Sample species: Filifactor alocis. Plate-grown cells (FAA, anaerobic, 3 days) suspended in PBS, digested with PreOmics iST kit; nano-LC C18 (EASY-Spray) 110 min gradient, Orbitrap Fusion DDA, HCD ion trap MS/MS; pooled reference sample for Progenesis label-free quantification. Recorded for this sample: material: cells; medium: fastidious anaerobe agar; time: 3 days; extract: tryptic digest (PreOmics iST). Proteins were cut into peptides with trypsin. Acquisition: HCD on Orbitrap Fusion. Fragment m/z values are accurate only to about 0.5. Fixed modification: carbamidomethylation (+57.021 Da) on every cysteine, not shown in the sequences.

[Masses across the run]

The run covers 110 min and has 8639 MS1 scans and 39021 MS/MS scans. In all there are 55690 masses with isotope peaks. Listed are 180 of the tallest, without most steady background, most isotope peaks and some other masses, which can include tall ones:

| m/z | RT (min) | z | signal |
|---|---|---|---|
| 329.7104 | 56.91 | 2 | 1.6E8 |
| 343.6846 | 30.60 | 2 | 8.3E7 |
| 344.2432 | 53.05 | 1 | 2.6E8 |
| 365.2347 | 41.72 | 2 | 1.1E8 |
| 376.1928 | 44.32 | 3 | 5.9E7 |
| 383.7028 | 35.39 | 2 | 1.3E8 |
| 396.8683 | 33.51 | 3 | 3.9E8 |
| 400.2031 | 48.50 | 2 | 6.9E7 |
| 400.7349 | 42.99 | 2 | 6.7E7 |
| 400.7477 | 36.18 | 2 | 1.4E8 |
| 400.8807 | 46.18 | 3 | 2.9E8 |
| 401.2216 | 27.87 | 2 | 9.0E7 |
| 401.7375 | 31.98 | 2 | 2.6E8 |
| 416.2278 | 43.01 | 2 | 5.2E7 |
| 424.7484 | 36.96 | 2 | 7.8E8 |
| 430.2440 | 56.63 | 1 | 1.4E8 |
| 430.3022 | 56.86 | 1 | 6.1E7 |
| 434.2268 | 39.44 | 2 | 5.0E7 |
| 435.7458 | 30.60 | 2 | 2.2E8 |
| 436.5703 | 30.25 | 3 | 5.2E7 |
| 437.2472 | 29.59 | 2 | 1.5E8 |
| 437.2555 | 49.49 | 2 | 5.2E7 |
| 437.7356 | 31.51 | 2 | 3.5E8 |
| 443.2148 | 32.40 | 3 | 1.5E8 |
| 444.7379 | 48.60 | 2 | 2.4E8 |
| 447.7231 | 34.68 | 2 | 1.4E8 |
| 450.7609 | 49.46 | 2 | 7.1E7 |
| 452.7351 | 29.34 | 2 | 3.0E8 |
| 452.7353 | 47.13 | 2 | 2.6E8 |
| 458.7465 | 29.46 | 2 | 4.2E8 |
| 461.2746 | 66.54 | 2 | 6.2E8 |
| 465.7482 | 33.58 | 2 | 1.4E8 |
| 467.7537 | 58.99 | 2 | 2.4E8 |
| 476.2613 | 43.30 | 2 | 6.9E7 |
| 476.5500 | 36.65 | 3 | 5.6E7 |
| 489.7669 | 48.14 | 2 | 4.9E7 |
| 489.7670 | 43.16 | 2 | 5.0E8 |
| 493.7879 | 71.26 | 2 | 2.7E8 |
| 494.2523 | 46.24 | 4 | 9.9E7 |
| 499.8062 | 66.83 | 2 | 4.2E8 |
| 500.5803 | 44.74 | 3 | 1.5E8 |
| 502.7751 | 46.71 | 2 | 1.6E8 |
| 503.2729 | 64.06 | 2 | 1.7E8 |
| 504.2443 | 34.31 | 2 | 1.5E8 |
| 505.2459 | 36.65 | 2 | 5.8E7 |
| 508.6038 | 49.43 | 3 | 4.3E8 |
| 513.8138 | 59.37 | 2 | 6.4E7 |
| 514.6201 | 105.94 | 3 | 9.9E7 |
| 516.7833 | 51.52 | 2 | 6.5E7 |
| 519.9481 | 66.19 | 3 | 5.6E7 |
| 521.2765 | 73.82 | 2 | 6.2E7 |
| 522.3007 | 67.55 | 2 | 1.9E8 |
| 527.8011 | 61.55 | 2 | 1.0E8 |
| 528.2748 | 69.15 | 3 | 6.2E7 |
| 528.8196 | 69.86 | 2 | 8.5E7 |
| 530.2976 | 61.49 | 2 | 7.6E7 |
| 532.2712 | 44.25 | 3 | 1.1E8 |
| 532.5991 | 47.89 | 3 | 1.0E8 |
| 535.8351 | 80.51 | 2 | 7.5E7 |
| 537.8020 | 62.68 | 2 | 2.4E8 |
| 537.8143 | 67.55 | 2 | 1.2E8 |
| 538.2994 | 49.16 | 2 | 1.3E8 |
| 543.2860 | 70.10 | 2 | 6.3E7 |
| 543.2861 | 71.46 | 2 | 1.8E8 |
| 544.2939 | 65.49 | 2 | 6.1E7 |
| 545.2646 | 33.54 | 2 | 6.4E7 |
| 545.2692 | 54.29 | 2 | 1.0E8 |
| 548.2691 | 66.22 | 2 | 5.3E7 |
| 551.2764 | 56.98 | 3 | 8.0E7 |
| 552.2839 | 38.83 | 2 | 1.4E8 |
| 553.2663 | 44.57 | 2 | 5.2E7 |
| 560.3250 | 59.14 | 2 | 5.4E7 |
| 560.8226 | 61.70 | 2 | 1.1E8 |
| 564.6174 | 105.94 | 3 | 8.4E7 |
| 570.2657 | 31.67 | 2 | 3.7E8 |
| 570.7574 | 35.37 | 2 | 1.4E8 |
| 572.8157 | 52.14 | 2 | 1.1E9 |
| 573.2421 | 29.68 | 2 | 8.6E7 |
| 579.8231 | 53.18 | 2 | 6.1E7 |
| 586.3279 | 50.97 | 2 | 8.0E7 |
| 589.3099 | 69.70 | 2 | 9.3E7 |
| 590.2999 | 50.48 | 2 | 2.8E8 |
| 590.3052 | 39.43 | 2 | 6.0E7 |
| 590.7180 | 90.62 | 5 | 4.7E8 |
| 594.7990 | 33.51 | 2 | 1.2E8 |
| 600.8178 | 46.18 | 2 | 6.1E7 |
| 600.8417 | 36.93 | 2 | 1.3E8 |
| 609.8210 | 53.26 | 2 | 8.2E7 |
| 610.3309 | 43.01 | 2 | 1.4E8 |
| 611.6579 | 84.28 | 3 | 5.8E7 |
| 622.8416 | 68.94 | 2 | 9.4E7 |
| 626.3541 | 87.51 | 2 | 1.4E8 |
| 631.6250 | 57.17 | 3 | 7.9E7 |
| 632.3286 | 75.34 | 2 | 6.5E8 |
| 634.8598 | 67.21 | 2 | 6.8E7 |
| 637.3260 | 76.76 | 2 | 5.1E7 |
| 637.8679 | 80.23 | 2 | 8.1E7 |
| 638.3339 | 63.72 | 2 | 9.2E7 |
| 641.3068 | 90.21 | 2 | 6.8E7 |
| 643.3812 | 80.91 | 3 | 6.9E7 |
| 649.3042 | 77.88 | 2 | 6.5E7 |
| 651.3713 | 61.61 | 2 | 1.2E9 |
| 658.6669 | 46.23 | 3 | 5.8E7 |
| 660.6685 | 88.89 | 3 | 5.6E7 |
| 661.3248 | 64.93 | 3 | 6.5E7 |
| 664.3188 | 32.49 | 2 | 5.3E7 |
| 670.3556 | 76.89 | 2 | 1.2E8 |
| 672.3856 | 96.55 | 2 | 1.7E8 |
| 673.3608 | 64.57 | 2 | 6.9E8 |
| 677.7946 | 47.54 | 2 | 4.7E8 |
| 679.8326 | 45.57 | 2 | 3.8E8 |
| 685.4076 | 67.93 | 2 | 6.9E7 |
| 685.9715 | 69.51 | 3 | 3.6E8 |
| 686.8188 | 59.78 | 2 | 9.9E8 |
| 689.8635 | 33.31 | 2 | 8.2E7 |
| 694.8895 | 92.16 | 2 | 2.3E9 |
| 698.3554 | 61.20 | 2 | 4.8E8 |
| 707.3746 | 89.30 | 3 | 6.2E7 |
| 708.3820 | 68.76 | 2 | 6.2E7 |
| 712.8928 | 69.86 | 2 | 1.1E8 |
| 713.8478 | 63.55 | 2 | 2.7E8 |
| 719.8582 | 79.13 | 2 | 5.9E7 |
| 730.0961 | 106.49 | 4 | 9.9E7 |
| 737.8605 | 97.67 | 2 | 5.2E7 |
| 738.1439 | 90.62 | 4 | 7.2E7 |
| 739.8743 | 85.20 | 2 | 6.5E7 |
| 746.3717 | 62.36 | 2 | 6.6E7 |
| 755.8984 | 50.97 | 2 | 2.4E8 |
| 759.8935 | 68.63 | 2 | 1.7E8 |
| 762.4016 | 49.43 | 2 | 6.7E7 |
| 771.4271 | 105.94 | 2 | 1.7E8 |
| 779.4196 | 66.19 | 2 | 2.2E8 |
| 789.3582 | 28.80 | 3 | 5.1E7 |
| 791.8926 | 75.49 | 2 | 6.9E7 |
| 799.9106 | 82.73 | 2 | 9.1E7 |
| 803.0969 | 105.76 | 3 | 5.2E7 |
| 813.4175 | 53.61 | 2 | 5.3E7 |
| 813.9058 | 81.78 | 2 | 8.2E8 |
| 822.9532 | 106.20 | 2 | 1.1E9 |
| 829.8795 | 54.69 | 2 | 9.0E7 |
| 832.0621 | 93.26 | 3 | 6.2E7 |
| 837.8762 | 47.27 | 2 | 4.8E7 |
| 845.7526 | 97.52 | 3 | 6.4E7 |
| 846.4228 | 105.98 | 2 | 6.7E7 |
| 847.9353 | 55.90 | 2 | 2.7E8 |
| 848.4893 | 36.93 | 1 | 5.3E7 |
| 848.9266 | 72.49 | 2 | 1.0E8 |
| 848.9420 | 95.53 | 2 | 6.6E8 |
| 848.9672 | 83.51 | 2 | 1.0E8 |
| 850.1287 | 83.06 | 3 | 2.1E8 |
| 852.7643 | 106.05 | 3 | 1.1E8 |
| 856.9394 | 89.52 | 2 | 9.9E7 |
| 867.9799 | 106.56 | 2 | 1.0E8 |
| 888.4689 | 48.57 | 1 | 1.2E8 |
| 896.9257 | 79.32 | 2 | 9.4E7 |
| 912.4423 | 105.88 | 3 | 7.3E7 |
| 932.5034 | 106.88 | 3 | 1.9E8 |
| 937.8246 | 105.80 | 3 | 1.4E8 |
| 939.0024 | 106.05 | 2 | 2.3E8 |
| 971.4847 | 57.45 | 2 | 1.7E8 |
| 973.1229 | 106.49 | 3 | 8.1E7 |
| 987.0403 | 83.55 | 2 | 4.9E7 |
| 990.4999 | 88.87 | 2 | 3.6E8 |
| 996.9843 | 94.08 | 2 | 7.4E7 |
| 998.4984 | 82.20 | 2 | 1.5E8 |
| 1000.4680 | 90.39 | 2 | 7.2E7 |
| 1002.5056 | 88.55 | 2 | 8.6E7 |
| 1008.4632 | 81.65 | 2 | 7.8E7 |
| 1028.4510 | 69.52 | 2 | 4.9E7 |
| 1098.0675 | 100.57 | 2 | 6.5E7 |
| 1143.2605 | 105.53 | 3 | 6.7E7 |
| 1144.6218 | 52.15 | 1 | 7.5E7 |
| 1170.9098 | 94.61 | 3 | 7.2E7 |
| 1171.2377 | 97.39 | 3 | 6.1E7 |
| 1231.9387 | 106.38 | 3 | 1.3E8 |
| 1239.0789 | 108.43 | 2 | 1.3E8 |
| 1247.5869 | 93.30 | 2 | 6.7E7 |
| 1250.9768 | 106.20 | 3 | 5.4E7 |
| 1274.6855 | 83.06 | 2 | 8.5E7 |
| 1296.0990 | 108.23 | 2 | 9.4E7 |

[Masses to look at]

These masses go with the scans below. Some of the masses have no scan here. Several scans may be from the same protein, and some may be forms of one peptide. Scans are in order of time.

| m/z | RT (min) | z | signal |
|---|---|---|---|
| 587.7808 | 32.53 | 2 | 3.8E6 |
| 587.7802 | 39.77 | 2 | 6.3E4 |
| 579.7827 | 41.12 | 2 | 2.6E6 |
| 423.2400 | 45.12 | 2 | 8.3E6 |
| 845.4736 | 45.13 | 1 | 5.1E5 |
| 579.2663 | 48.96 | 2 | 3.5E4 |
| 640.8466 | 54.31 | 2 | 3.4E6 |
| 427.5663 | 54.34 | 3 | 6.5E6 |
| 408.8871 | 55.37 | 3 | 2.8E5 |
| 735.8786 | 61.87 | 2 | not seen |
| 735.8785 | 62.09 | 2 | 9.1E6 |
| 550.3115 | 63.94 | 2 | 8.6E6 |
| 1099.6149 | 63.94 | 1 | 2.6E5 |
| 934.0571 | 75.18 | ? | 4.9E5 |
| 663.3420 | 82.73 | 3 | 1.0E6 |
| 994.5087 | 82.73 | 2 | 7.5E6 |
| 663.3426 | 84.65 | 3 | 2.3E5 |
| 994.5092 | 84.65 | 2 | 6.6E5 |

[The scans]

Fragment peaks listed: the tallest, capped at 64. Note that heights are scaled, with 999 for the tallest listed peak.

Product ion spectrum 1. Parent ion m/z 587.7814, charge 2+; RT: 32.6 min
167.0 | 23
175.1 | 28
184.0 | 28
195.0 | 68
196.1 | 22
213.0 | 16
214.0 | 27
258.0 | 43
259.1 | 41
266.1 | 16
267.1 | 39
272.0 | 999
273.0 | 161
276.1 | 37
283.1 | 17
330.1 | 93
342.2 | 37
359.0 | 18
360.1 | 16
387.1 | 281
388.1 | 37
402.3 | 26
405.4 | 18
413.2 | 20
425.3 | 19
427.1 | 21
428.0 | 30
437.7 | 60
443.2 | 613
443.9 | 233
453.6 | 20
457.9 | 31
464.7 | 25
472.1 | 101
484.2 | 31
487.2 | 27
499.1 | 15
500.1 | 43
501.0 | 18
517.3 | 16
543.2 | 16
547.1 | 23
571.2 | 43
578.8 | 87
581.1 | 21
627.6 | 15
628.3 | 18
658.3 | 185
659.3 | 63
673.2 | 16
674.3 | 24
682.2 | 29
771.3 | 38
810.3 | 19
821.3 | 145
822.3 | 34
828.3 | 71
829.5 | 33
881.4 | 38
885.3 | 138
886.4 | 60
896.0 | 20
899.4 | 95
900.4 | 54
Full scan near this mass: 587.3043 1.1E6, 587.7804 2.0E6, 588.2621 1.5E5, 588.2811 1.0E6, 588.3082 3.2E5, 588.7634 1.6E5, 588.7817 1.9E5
ID: QM(ox)AGISSPDPR
Certainty: 99%
From: Ribosome-recycling factor (frr, D6GRA3)
What each peak is: 175.1 (y1), 272.0 (y2), 387.1 (y3), 484.2 (y4), 571.2 (y5), 658.3 (y6), 828.3 (y8), 899.4 (y9), 276.1 (b2), 881.4 (y9-H2O), 258.0 (b2-H2O), 499.1 (b5-H2O), 500.1 (b5-NH3), 674.3 (b7-NH3), 885.3 (b9-H2O), 330.1 (b3-NH3 or y6++), 578.8 (p-H2O++), 388.1 (y3 13C), 501.0 (b5-NH3 13C), 659.3 (y6 13C), 900.4 (y9 13C)

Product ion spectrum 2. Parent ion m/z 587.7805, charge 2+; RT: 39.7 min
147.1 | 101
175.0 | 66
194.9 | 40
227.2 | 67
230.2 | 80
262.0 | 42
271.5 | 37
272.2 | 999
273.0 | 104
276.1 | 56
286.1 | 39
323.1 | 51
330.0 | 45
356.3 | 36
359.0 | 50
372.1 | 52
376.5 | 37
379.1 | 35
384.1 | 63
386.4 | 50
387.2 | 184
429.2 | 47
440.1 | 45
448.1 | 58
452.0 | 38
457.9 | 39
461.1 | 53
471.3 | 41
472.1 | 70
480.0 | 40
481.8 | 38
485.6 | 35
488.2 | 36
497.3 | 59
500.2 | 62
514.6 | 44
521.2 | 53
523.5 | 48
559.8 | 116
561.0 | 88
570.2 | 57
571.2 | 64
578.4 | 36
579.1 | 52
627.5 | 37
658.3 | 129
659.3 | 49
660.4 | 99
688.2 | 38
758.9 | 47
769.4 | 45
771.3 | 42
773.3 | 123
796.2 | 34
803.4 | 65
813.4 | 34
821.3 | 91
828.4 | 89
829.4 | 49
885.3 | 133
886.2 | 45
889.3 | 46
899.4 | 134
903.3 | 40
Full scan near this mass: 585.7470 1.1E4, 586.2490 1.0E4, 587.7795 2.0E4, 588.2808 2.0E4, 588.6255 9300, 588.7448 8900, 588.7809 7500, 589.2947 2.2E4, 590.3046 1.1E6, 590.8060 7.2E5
The same precursor as scan 1, but 7 min later. The peaks in common include scan 1's b2, y1, y2, y3, y5, y6, y8 and y9.
ID: QM(ox)AGISSPDPR
Certainty: 99%
From: Ribosome-recycling factor (frr, D6GRA3)
What each peak is: 175.0 (y1), 272.2 (y2), 387.2 (y3), 571.2 (y5), 658.3 (y6), 828.4 (y8), 899.4 (y9), 276.1 (b2), 903.3 (b9), 330.0 (b3-NH3), 500.2 (b5-NH3), 885.3 (b9-H2O), 659.3 (y6 13C), 829.4 (y8 13C), 886.2 (b9-H2O 13C)

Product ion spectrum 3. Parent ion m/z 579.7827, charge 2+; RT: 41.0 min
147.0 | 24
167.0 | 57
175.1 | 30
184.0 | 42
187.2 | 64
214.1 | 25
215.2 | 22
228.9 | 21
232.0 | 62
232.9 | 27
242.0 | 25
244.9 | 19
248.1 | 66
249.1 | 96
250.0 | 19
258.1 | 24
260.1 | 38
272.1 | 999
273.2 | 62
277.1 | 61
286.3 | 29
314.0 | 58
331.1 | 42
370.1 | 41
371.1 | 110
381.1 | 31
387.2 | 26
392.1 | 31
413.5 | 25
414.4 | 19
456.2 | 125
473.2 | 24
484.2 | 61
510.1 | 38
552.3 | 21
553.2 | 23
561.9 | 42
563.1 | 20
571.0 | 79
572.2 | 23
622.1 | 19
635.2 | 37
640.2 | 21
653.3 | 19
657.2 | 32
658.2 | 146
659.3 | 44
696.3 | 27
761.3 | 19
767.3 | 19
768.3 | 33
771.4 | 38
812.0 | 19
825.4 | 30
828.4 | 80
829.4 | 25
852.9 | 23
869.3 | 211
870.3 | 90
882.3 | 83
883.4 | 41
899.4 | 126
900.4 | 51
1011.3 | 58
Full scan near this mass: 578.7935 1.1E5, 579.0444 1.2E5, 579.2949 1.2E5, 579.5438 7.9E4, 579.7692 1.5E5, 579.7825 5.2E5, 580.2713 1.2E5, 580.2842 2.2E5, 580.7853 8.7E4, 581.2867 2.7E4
Against scan 2, the neutral mass is about 16.00 Da lighter. Recurring here: that scan's y1, y2, y3, y6, y8 and y9. Shifted by that mass: that scan's b2 to 260.1.
ID: QMAGISSPDPR
Certainty: 99%
From: Ribosome-recycling factor (frr, D6GRA3)
What each peak is: 175.1 (y1), 272.1 (y2), 387.2 (y3), 658.2 (y6), 771.4 (y7), 828.4 (y8), 899.4 (y9), 260.1 (b2), 331.1 (b3), 553.2 (y5-H2O), 640.2 (y6-H2O), 882.3 (y9-NH3), 242.0 (b2-H2O), 314.0 (b3-NH3), 371.1 (b4-NH3), 657.2 (b7-H2O), 869.3 (b9-H2O), 232.0 (a2), 473.2 (a5), 659.3 (y6 13C), 829.4 (y8 13C), 883.4 (y9-NH3 13C), 900.4 (y9 13C)

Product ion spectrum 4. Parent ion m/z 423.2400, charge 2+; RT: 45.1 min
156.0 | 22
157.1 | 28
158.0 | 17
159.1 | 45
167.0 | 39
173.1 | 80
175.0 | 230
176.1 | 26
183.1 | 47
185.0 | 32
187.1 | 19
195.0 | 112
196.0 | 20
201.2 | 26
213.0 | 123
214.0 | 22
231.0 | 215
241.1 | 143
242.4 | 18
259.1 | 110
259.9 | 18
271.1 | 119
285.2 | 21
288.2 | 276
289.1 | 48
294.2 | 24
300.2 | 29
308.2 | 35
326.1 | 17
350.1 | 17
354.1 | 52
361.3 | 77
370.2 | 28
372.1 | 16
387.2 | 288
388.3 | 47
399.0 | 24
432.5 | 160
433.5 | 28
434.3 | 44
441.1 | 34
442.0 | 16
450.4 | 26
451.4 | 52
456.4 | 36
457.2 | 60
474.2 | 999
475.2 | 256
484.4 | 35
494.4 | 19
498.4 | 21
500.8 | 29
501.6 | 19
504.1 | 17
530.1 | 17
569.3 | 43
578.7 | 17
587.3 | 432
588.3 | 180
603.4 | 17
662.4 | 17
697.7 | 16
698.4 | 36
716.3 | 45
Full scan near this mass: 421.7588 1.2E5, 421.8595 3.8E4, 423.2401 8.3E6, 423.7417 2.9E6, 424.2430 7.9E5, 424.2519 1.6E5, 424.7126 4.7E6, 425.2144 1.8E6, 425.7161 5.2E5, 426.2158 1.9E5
ID: EELSVIR
Certainty: 95%
From: Ribosome-recycling factor (frr, D6GRA3)
What each peak is: 175.0 (y1), 288.2 (y2), 387.2 (y3), 474.2 (y4), 587.3 (y5), 294.2 (y5++), 716.3 (y6), 259.1 (b2), 157.1 (y1-H2O), 271.1 (y2-NH3), 370.2 (y3-NH3), 457.2 (y4-NH3), 569.3 (y5-H2O), 698.4 (y6-H2O), 241.1 (b2-H2O), 354.1 (b3-H2O), 441.1 (b4-H2O), 231.0 (a2), 388.3 (y3 13C), 475.2 (y4 13C), 588.3 (y5 13C)

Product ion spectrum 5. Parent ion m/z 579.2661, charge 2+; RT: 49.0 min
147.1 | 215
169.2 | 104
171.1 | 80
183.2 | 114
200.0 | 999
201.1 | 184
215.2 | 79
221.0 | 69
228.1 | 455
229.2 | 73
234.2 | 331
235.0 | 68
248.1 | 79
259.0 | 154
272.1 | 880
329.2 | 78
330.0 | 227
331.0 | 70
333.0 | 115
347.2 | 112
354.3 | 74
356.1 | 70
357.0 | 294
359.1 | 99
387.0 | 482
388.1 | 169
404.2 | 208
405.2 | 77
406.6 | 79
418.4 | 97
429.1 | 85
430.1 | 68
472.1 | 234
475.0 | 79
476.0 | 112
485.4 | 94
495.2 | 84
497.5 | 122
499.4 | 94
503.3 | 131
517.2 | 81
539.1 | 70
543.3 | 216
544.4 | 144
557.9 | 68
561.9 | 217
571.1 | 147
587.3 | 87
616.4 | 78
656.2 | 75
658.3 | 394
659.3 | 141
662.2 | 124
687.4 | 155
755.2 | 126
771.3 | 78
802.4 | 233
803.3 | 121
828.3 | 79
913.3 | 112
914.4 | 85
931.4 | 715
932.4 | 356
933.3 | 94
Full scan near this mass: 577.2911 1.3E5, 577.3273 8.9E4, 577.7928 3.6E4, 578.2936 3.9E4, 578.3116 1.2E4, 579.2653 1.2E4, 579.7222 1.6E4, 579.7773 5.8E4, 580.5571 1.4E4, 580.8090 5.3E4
Compared with scan 2, this peptide measures about 17.03 Da lighter. Shared peaks include scan 2's y2, y6 and y8. Moved by the same mass: that scan's b2 to 259.0.
ID: (pyro)-QM(ox)AGISSPDPR
Certainty: 99%
From: Ribosome-recycling factor (frr, D6GRA3)
What each peak is: 272.1 (y2), 658.3 (y6), 828.3 (y8), 259.0 (b2), 330.0 (b3), 587.3 (b6), 656.2 (b7-H2O), 359.1 (a4), 472.1 (a5), 387.0 (b4 or y3), 659.3 (y6 13C)

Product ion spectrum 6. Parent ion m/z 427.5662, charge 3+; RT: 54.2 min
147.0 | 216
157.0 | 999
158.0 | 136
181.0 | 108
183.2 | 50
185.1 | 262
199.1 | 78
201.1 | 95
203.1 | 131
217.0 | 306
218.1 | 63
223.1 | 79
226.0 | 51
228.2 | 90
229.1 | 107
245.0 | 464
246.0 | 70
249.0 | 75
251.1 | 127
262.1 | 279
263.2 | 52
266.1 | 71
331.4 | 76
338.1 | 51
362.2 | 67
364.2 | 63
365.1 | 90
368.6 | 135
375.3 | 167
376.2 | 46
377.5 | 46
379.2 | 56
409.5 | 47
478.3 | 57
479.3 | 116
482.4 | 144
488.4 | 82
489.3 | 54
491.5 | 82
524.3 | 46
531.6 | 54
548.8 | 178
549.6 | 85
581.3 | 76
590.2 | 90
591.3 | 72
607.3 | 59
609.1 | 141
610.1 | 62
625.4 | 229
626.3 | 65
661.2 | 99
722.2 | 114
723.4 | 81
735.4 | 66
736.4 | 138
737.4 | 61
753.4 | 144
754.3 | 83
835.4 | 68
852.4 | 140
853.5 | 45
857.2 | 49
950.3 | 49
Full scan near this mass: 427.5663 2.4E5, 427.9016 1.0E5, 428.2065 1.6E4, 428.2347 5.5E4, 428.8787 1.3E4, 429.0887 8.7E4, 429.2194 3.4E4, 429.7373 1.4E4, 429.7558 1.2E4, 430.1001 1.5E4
ID: ALDEVQHIIDK
Certainty: 99%
From: Ribosome-recycling factor (frr, D6GRA3)
What each peak is: 147.0 (y1), 262.1 (y2), 375.3 (y3), 488.4 (y4), 625.4 (y5), 753.4 (y6), 852.4 (y7), 491.5 (y8++), 548.8 (y9++), 185.1 (b2), 607.3 (y5-H2O), 735.4 (y6-H2O), 736.4 (y6-NH3), 835.4 (y7-NH3), 482.4 (y8-H2O++), 157.0 (a2), 245.0 (y2-NH3 or y4++), 376.2 (y3 13C), 626.3 (y5 13C), 737.4 (y6-NH3 13C), 754.3 (y6 13C), 853.5 (y7 13C)

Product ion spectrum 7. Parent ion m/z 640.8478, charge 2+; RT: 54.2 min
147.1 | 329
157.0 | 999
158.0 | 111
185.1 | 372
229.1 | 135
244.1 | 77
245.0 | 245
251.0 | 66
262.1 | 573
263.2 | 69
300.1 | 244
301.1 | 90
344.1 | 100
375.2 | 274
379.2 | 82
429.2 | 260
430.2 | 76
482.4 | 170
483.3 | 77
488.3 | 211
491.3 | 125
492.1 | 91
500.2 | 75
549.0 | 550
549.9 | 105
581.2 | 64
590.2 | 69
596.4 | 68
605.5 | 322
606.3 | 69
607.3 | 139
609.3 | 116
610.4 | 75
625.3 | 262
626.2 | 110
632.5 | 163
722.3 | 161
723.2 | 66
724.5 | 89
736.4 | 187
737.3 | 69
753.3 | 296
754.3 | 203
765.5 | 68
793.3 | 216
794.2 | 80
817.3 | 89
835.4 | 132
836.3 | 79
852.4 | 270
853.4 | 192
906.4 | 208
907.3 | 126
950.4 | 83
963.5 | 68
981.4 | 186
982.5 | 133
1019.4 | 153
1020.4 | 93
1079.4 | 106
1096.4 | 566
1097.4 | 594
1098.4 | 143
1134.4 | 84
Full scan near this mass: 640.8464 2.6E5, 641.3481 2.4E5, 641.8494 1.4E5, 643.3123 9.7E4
Same neutral mass as scan 6, at another charge and at about the same time. Recurring here: that scan's y2, y3, y4, y5, y6, y7, y8++ and y9++.
ID: ALDEVQHIIDK
Certainty: 99%
From: Ribosome-recycling factor (frr, D6GRA3)
What each peak is: 147.1 (y1), 262.1 (y2), 375.2 (y3), 488.3 (y4), 625.3 (y5), 753.3 (y6), 852.4 (y7), 981.4 (y8), 491.3 (y8++), 1096.4 (y9), 549.0 (y9++), 605.5 (y10++), 185.1 (b2), 300.1 (b3), 429.2 (b4), 793.3 (b7), 906.4 (b8), 1019.4 (b9), 1134.4 (b10), 244.1 (y2-H2O), 245.0 (y2-NH3), 607.3 (y5-H2O), 963.5 (y8-H2O), 596.4 (y10-H2O++), 157.0 (a2), 500.2 (a5), 430.2 (b4 13C), 626.2 (y5 13C), 794.2 (b7 13C), 907.3 (b8 13C), 982.5 (y8 13C), 1020.4 (b9 13C)

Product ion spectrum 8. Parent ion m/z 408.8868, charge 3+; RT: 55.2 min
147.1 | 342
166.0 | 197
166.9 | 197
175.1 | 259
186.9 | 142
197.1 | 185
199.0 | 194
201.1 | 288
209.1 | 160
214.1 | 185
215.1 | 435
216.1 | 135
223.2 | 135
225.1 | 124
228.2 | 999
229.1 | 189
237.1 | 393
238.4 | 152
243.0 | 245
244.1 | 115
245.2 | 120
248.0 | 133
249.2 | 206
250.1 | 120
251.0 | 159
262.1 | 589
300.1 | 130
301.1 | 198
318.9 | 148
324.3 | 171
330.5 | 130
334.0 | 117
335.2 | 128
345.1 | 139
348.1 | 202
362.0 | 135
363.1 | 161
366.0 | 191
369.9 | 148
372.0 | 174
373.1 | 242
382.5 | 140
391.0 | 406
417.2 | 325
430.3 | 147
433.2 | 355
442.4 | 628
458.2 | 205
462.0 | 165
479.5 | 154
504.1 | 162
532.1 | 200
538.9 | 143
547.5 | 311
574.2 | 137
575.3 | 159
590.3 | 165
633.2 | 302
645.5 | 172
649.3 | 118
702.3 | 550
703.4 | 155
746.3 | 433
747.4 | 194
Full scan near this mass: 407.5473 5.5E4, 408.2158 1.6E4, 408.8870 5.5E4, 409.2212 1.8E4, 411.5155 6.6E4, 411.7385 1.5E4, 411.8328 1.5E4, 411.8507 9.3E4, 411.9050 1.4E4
ID: LEVHIELEDK
Certainty: 99%
From: Ribosome-recycling factor (frr, D6GRA3)
What each peak is: 147.1 (y1), 262.1 (y2), 391.0 (y3), 504.1 (y4), 633.2 (y5), 746.3 (y6), 442.4 (y7++), 243.0 (b2), 215.1 (a2), 747.4 (y6 13C)

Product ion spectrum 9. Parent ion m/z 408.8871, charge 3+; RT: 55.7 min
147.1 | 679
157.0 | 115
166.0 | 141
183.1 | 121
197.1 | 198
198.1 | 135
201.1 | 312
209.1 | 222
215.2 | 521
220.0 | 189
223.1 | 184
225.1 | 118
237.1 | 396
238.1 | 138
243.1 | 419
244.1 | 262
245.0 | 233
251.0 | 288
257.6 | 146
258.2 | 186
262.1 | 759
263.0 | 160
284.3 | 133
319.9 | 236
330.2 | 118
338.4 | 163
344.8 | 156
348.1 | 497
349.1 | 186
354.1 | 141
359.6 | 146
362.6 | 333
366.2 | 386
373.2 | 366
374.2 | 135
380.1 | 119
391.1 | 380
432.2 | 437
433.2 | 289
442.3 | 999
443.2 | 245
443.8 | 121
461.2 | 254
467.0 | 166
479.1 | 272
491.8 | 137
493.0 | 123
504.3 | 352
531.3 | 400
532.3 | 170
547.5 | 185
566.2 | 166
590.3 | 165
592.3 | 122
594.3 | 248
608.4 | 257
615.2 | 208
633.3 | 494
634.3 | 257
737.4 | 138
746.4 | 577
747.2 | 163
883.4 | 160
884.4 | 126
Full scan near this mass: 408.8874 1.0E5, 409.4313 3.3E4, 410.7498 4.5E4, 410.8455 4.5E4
Same precursor as scan 8 and at about the same time. Recurring here: scan 8's b2, y1, y2, y3, y4, y5, y6 and y7++.
ID: LEVHIELEDK
Certainty: 99%
From: Ribosome-recycling factor (frr, D6GRA3)
What each peak is: 147.1 (y1), 262.1 (y2), 391.1 (y3), 504.3 (y4), 633.3 (y5), 746.4 (y6), 883.4 (y7), 442.3 (y7++), 491.8 (y8++), 243.1 (b2), 592.3 (b5), 225.1 (b2-H2O), 461.2 (b4-H2O), 215.2 (a2), 634.3 (y5 13C)

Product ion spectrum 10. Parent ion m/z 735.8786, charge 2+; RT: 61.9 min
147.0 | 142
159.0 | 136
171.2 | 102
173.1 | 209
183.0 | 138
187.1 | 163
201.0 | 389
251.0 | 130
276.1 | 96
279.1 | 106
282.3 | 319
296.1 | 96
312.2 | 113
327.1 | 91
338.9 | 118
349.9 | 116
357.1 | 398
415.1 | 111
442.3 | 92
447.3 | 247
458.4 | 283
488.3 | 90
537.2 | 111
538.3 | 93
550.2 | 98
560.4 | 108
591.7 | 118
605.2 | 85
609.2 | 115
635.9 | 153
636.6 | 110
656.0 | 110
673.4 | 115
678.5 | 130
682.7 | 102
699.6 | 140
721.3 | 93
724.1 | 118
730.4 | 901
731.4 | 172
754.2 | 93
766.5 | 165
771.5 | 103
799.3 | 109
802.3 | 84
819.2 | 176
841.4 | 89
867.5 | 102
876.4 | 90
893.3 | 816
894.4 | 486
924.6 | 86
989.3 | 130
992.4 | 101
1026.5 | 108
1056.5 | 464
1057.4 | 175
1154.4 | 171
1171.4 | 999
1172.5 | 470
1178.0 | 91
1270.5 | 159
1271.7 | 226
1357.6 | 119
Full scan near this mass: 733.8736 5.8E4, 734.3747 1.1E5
ID: ISVDYYGSQTPLK
Certainty: 99%
From: Ribosome-recycling factor (frr, D6GRA3)
What each peak is: 147.0 (y1), 357.1 (y3), 458.4 (y4), 673.4 (y6), 730.4 (y7), 893.3 (y8), 447.3 (y8++), 1056.5 (y9), 1171.4 (y10), 1270.5 (y11), 635.9 (y11++), 1357.6 (y12), 201.0 (b2), 415.1 (b4), 876.4 (y8-NH3), 183.0 (b2-H2O), 173.1 (a2), 550.2 (a5), 731.4 (y7 13C), 894.4 (y8 13C), 1057.4 (y9 13C), 1172.5 (y10 13C)

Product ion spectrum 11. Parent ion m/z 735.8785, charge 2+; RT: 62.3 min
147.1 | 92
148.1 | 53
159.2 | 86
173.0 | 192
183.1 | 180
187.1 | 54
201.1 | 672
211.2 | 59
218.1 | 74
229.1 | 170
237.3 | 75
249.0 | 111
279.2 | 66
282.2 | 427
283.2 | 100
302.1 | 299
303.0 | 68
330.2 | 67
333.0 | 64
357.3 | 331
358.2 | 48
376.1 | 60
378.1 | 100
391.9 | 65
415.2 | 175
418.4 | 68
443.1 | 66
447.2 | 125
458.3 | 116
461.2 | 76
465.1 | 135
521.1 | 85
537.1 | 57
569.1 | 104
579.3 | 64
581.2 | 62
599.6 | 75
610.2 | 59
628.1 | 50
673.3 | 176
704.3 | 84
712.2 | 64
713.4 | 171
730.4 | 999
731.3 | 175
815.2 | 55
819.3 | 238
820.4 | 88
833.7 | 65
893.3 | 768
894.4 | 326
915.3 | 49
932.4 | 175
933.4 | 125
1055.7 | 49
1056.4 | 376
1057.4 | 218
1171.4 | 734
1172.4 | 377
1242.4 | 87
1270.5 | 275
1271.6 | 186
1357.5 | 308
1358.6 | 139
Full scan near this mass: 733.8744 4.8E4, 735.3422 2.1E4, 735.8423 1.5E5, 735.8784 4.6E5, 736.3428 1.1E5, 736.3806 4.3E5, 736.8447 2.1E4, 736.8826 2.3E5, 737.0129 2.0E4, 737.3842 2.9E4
The same precursor as scan 10 and at about the same time. Recurring here: scan 10's y6, y7, y8, y8++, y9, y10, y11 and y12.
ID: ISVDYYGSQTPLK
Certainty: 99%
From: Ribosome-recycling factor (frr, D6GRA3)
What each peak is: 147.1 (y1), 357.3 (y3), 458.3 (y4), 673.3 (y6), 730.4 (y7), 893.3 (y8), 447.2 (y8++), 1056.4 (y9), 1171.4 (y10), 1270.5 (y11), 1357.5 (y12), 201.1 (b2), 415.2 (b4), 569.1 (y5-NH3), 712.2 (y7-H2O), 183.1 (b2-H2O), 282.2 (b3-H2O), 173.0 (a2), 358.2 (y3 13C), 731.3 (y7 13C), 894.4 (y8 13C), 1057.4 (y9 13C), 1172.4 (y10 13C), 1271.6 (y11 13C), 1358.6 (y12 13C)

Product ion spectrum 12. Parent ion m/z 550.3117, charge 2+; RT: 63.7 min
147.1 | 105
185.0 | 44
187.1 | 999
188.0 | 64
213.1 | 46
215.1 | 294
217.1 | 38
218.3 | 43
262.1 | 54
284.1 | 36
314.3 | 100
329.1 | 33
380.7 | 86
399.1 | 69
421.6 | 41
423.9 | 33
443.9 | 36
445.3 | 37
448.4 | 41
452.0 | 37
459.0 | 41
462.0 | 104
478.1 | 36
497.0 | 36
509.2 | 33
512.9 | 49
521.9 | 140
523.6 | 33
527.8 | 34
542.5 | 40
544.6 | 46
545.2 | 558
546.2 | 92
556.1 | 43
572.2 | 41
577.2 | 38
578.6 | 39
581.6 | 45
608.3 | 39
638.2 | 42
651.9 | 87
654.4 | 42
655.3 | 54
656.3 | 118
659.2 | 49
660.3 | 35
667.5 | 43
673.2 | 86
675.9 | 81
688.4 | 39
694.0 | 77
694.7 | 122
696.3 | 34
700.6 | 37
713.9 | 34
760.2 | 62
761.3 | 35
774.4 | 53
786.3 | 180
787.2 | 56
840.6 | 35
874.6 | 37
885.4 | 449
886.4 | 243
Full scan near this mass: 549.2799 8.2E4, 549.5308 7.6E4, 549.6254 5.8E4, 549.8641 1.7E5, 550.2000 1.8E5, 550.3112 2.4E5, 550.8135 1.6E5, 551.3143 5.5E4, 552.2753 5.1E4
ID: TIVIQPWDK
Certainty: 99%
From: Ribosome-recycling factor (frr, D6GRA3)
What each peak is: 147.1 (y1), 262.1 (y2), 545.2 (y4), 673.2 (y5), 786.3 (y6), 885.4 (y7), 215.1 (b2), 314.3 (b3), 655.3 (y5-H2O), 656.3 (y5-NH3), 187.1 (a2), 546.2 (y4 13C), 787.2 (y6 13C), 886.4 (y7 13C)

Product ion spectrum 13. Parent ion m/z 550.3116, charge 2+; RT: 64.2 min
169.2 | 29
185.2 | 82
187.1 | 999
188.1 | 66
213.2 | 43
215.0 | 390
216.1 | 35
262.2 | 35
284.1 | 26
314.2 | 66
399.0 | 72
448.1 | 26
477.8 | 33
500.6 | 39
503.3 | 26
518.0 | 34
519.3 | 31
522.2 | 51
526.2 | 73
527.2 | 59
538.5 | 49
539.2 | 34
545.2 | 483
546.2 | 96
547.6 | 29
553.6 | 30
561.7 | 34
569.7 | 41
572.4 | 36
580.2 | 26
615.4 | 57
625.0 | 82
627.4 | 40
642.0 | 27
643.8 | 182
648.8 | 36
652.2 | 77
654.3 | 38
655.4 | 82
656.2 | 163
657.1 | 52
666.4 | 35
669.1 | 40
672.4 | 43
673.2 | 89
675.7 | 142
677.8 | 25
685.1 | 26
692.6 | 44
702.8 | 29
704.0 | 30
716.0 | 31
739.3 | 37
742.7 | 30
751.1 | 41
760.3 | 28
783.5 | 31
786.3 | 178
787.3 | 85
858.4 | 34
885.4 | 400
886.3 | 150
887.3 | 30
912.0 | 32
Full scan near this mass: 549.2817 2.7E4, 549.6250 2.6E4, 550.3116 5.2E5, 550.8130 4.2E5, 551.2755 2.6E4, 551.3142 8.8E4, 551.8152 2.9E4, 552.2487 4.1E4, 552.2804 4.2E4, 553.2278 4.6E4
Same precursor as scan 12 and at about the same time. The peaks in common include scan 12's b2, b3, y2, y4, y5, y6 and y7.
ID: TIVIQPWDK
Certainty: 99%
From: Ribosome-recycling factor (frr, D6GRA3)
What each peak is: 262.2 (y2), 448.1 (y3), 545.2 (y4), 673.2 (y5), 786.3 (y6), 885.4 (y7), 215.0 (b2), 314.2 (b3), 652.2 (b6), 656.2 (y5-NH3), 187.1 (a2), 546.2 (y4 13C), 657.1 (y5-NH3 13C), 787.3 (y6 13C), 886.3 (y7 13C)

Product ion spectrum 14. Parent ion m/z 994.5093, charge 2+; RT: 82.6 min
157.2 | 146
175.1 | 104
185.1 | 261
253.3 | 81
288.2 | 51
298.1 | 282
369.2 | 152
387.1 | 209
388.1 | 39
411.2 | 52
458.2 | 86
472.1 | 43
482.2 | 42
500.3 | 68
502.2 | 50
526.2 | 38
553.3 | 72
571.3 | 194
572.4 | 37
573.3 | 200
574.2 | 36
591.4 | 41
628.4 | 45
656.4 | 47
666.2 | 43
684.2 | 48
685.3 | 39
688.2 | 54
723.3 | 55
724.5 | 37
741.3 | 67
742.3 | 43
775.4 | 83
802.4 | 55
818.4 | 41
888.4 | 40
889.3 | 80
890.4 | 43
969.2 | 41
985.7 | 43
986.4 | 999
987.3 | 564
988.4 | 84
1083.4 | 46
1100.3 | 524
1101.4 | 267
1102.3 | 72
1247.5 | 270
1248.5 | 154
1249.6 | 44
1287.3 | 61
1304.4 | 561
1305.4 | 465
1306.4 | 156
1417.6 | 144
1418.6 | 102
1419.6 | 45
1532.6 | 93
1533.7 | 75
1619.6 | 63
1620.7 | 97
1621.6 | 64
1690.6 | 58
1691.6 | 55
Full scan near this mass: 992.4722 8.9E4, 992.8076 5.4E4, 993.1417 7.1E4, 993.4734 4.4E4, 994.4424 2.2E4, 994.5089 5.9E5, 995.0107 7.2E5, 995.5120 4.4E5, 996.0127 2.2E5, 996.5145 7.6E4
ID: AILASDLGFNPSNDGEVIR
Certainty: 99%
From: Ribosome-recycling factor (frr, D6GRA3)
What each peak is: 175.1 (y1), 288.2 (y2), 387.1 (y3), 573.3 (y5), 688.2 (y6), 802.4 (y7), 889.3 (y8), 986.4 (y9), 1100.3 (y10), 1247.5 (y11), 1304.4 (y12), 1417.6 (y13), 1532.6 (y14), 1619.6 (y15), 1690.6 (y16), 185.1 (b2), 298.1 (b3), 369.2 (b4), 571.3 (b6), 684.2 (b7), 741.3 (b8), 888.4 (b9), 1083.4 (y10-NH3), 553.3 (b6-H2O), 666.2 (b7-H2O), 723.3 (b8-H2O), 157.2 (a2), 656.4 (a7), 388.1 (y3 13C), 572.4 (b6 13C), 574.2 (y5 13C), 890.4 (y8 13C), 987.3 (y9 13C), 1101.4 (y10 13C), 1248.5 (y11 13C), 1305.4 (y12 13C), 1418.6 (y13 13C), 1533.7 (y14 13C), 1691.6 (y16 13C)

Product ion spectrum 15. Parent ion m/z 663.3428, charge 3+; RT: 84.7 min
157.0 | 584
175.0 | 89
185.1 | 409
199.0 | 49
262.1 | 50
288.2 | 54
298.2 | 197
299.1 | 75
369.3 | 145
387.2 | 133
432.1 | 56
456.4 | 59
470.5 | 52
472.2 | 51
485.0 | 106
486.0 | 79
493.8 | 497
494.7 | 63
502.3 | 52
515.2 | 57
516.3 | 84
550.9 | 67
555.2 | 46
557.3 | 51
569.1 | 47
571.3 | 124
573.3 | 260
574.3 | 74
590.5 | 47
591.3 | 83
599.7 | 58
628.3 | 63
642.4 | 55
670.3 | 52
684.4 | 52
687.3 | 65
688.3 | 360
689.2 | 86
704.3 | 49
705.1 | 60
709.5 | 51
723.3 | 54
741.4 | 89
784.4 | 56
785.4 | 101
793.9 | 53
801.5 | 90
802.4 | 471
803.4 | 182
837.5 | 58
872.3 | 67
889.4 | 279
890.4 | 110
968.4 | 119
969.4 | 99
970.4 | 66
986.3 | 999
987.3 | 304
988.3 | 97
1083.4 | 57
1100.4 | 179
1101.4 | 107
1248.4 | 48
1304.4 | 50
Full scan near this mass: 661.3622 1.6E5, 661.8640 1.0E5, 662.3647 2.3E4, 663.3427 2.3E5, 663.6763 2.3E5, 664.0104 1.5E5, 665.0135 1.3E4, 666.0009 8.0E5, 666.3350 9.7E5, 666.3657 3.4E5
Same neutral mass as scan 14, in a different charge state, but 2 min later. Recurring here: that scan's y2, y3, y5, y6, y7, y8, y9 and y10.
ID: AILASDLGFNPSNDGEVIR
Certainty: 99%
From: Ribosome-recycling factor (frr, D6GRA3)
What each peak is: 175.0 (y1), 288.2 (y2), 387.2 (y3), 516.3 (y4), 573.3 (y5), 688.3 (y6), 802.4 (y7), 889.4 (y8), 986.3 (y9), 493.8 (y9++), 1100.4 (y10), 550.9 (y10++), 709.5 (y13++), 185.1 (b2), 298.2 (b3), 369.3 (b4), 456.4 (b5), 571.3 (b6), 684.4 (b7), 741.4 (b8), 555.2 (y5-H2O), 670.3 (y6-H2O), 784.4 (y7-H2O), 785.4 (y7-NH3), 872.3 (y8-NH3), 723.3 (b8-H2O), 157.0 (y1-H2O or a2), 801.5 (b16++ or y15-H2O++), 574.3 (y5 13C), 689.2 (y6 13C), 803.4 (y7 13C), 890.4 (y8 13C), 987.3 (y9 13C), 1101.4 (y10 13C)

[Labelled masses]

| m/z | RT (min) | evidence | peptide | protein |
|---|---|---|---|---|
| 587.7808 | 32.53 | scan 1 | QM(ox)AGISSPDPR | frr |
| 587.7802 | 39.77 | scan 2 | QM(ox)AGISSPDPR | frr |
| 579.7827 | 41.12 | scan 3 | QMAGISSPDPR | frr |
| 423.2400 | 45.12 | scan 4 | EELSVIR | frr |
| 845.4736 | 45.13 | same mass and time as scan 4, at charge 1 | EELSVIR | frr |
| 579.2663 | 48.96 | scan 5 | (pyro)-QM(ox)AGISSPDPR | frr |
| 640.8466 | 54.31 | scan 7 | ALDEVQHIIDK | frr |
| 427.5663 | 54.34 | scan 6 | ALDEVQHIIDK | frr |
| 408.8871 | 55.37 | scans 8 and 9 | LEVHIELEDK | frr |
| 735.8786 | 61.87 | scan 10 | ISVDYYGSQTPLK | frr |
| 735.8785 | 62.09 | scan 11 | ISVDYYGSQTPLK | frr |
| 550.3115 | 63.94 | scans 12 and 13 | TIVIQPWDK | frr |
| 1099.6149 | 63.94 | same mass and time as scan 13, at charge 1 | TIVIQPWDK | frr |
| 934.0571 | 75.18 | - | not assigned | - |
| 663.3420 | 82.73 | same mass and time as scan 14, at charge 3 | AILASDLGFNPSNDGEVIR | frr |
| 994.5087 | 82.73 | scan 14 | AILASDLGFNPSNDGEVIR | frr |
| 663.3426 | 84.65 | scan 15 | AILASDLGFNPSNDGEVIR | frr |
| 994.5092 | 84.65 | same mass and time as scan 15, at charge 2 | AILASDLGFNPSNDGEVIR | frr |

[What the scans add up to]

- Scans 1, 2, 3, 4, 5, 6, 7, 8, 9, 10, 11, 12, 13, 14 and 15: 7 peptides of Ribosome-recycling factor (frr, D6GRA3). These scans cover residues 3-12, 22-28, 40-72, 81-99 and 156-166 of its 185 residues.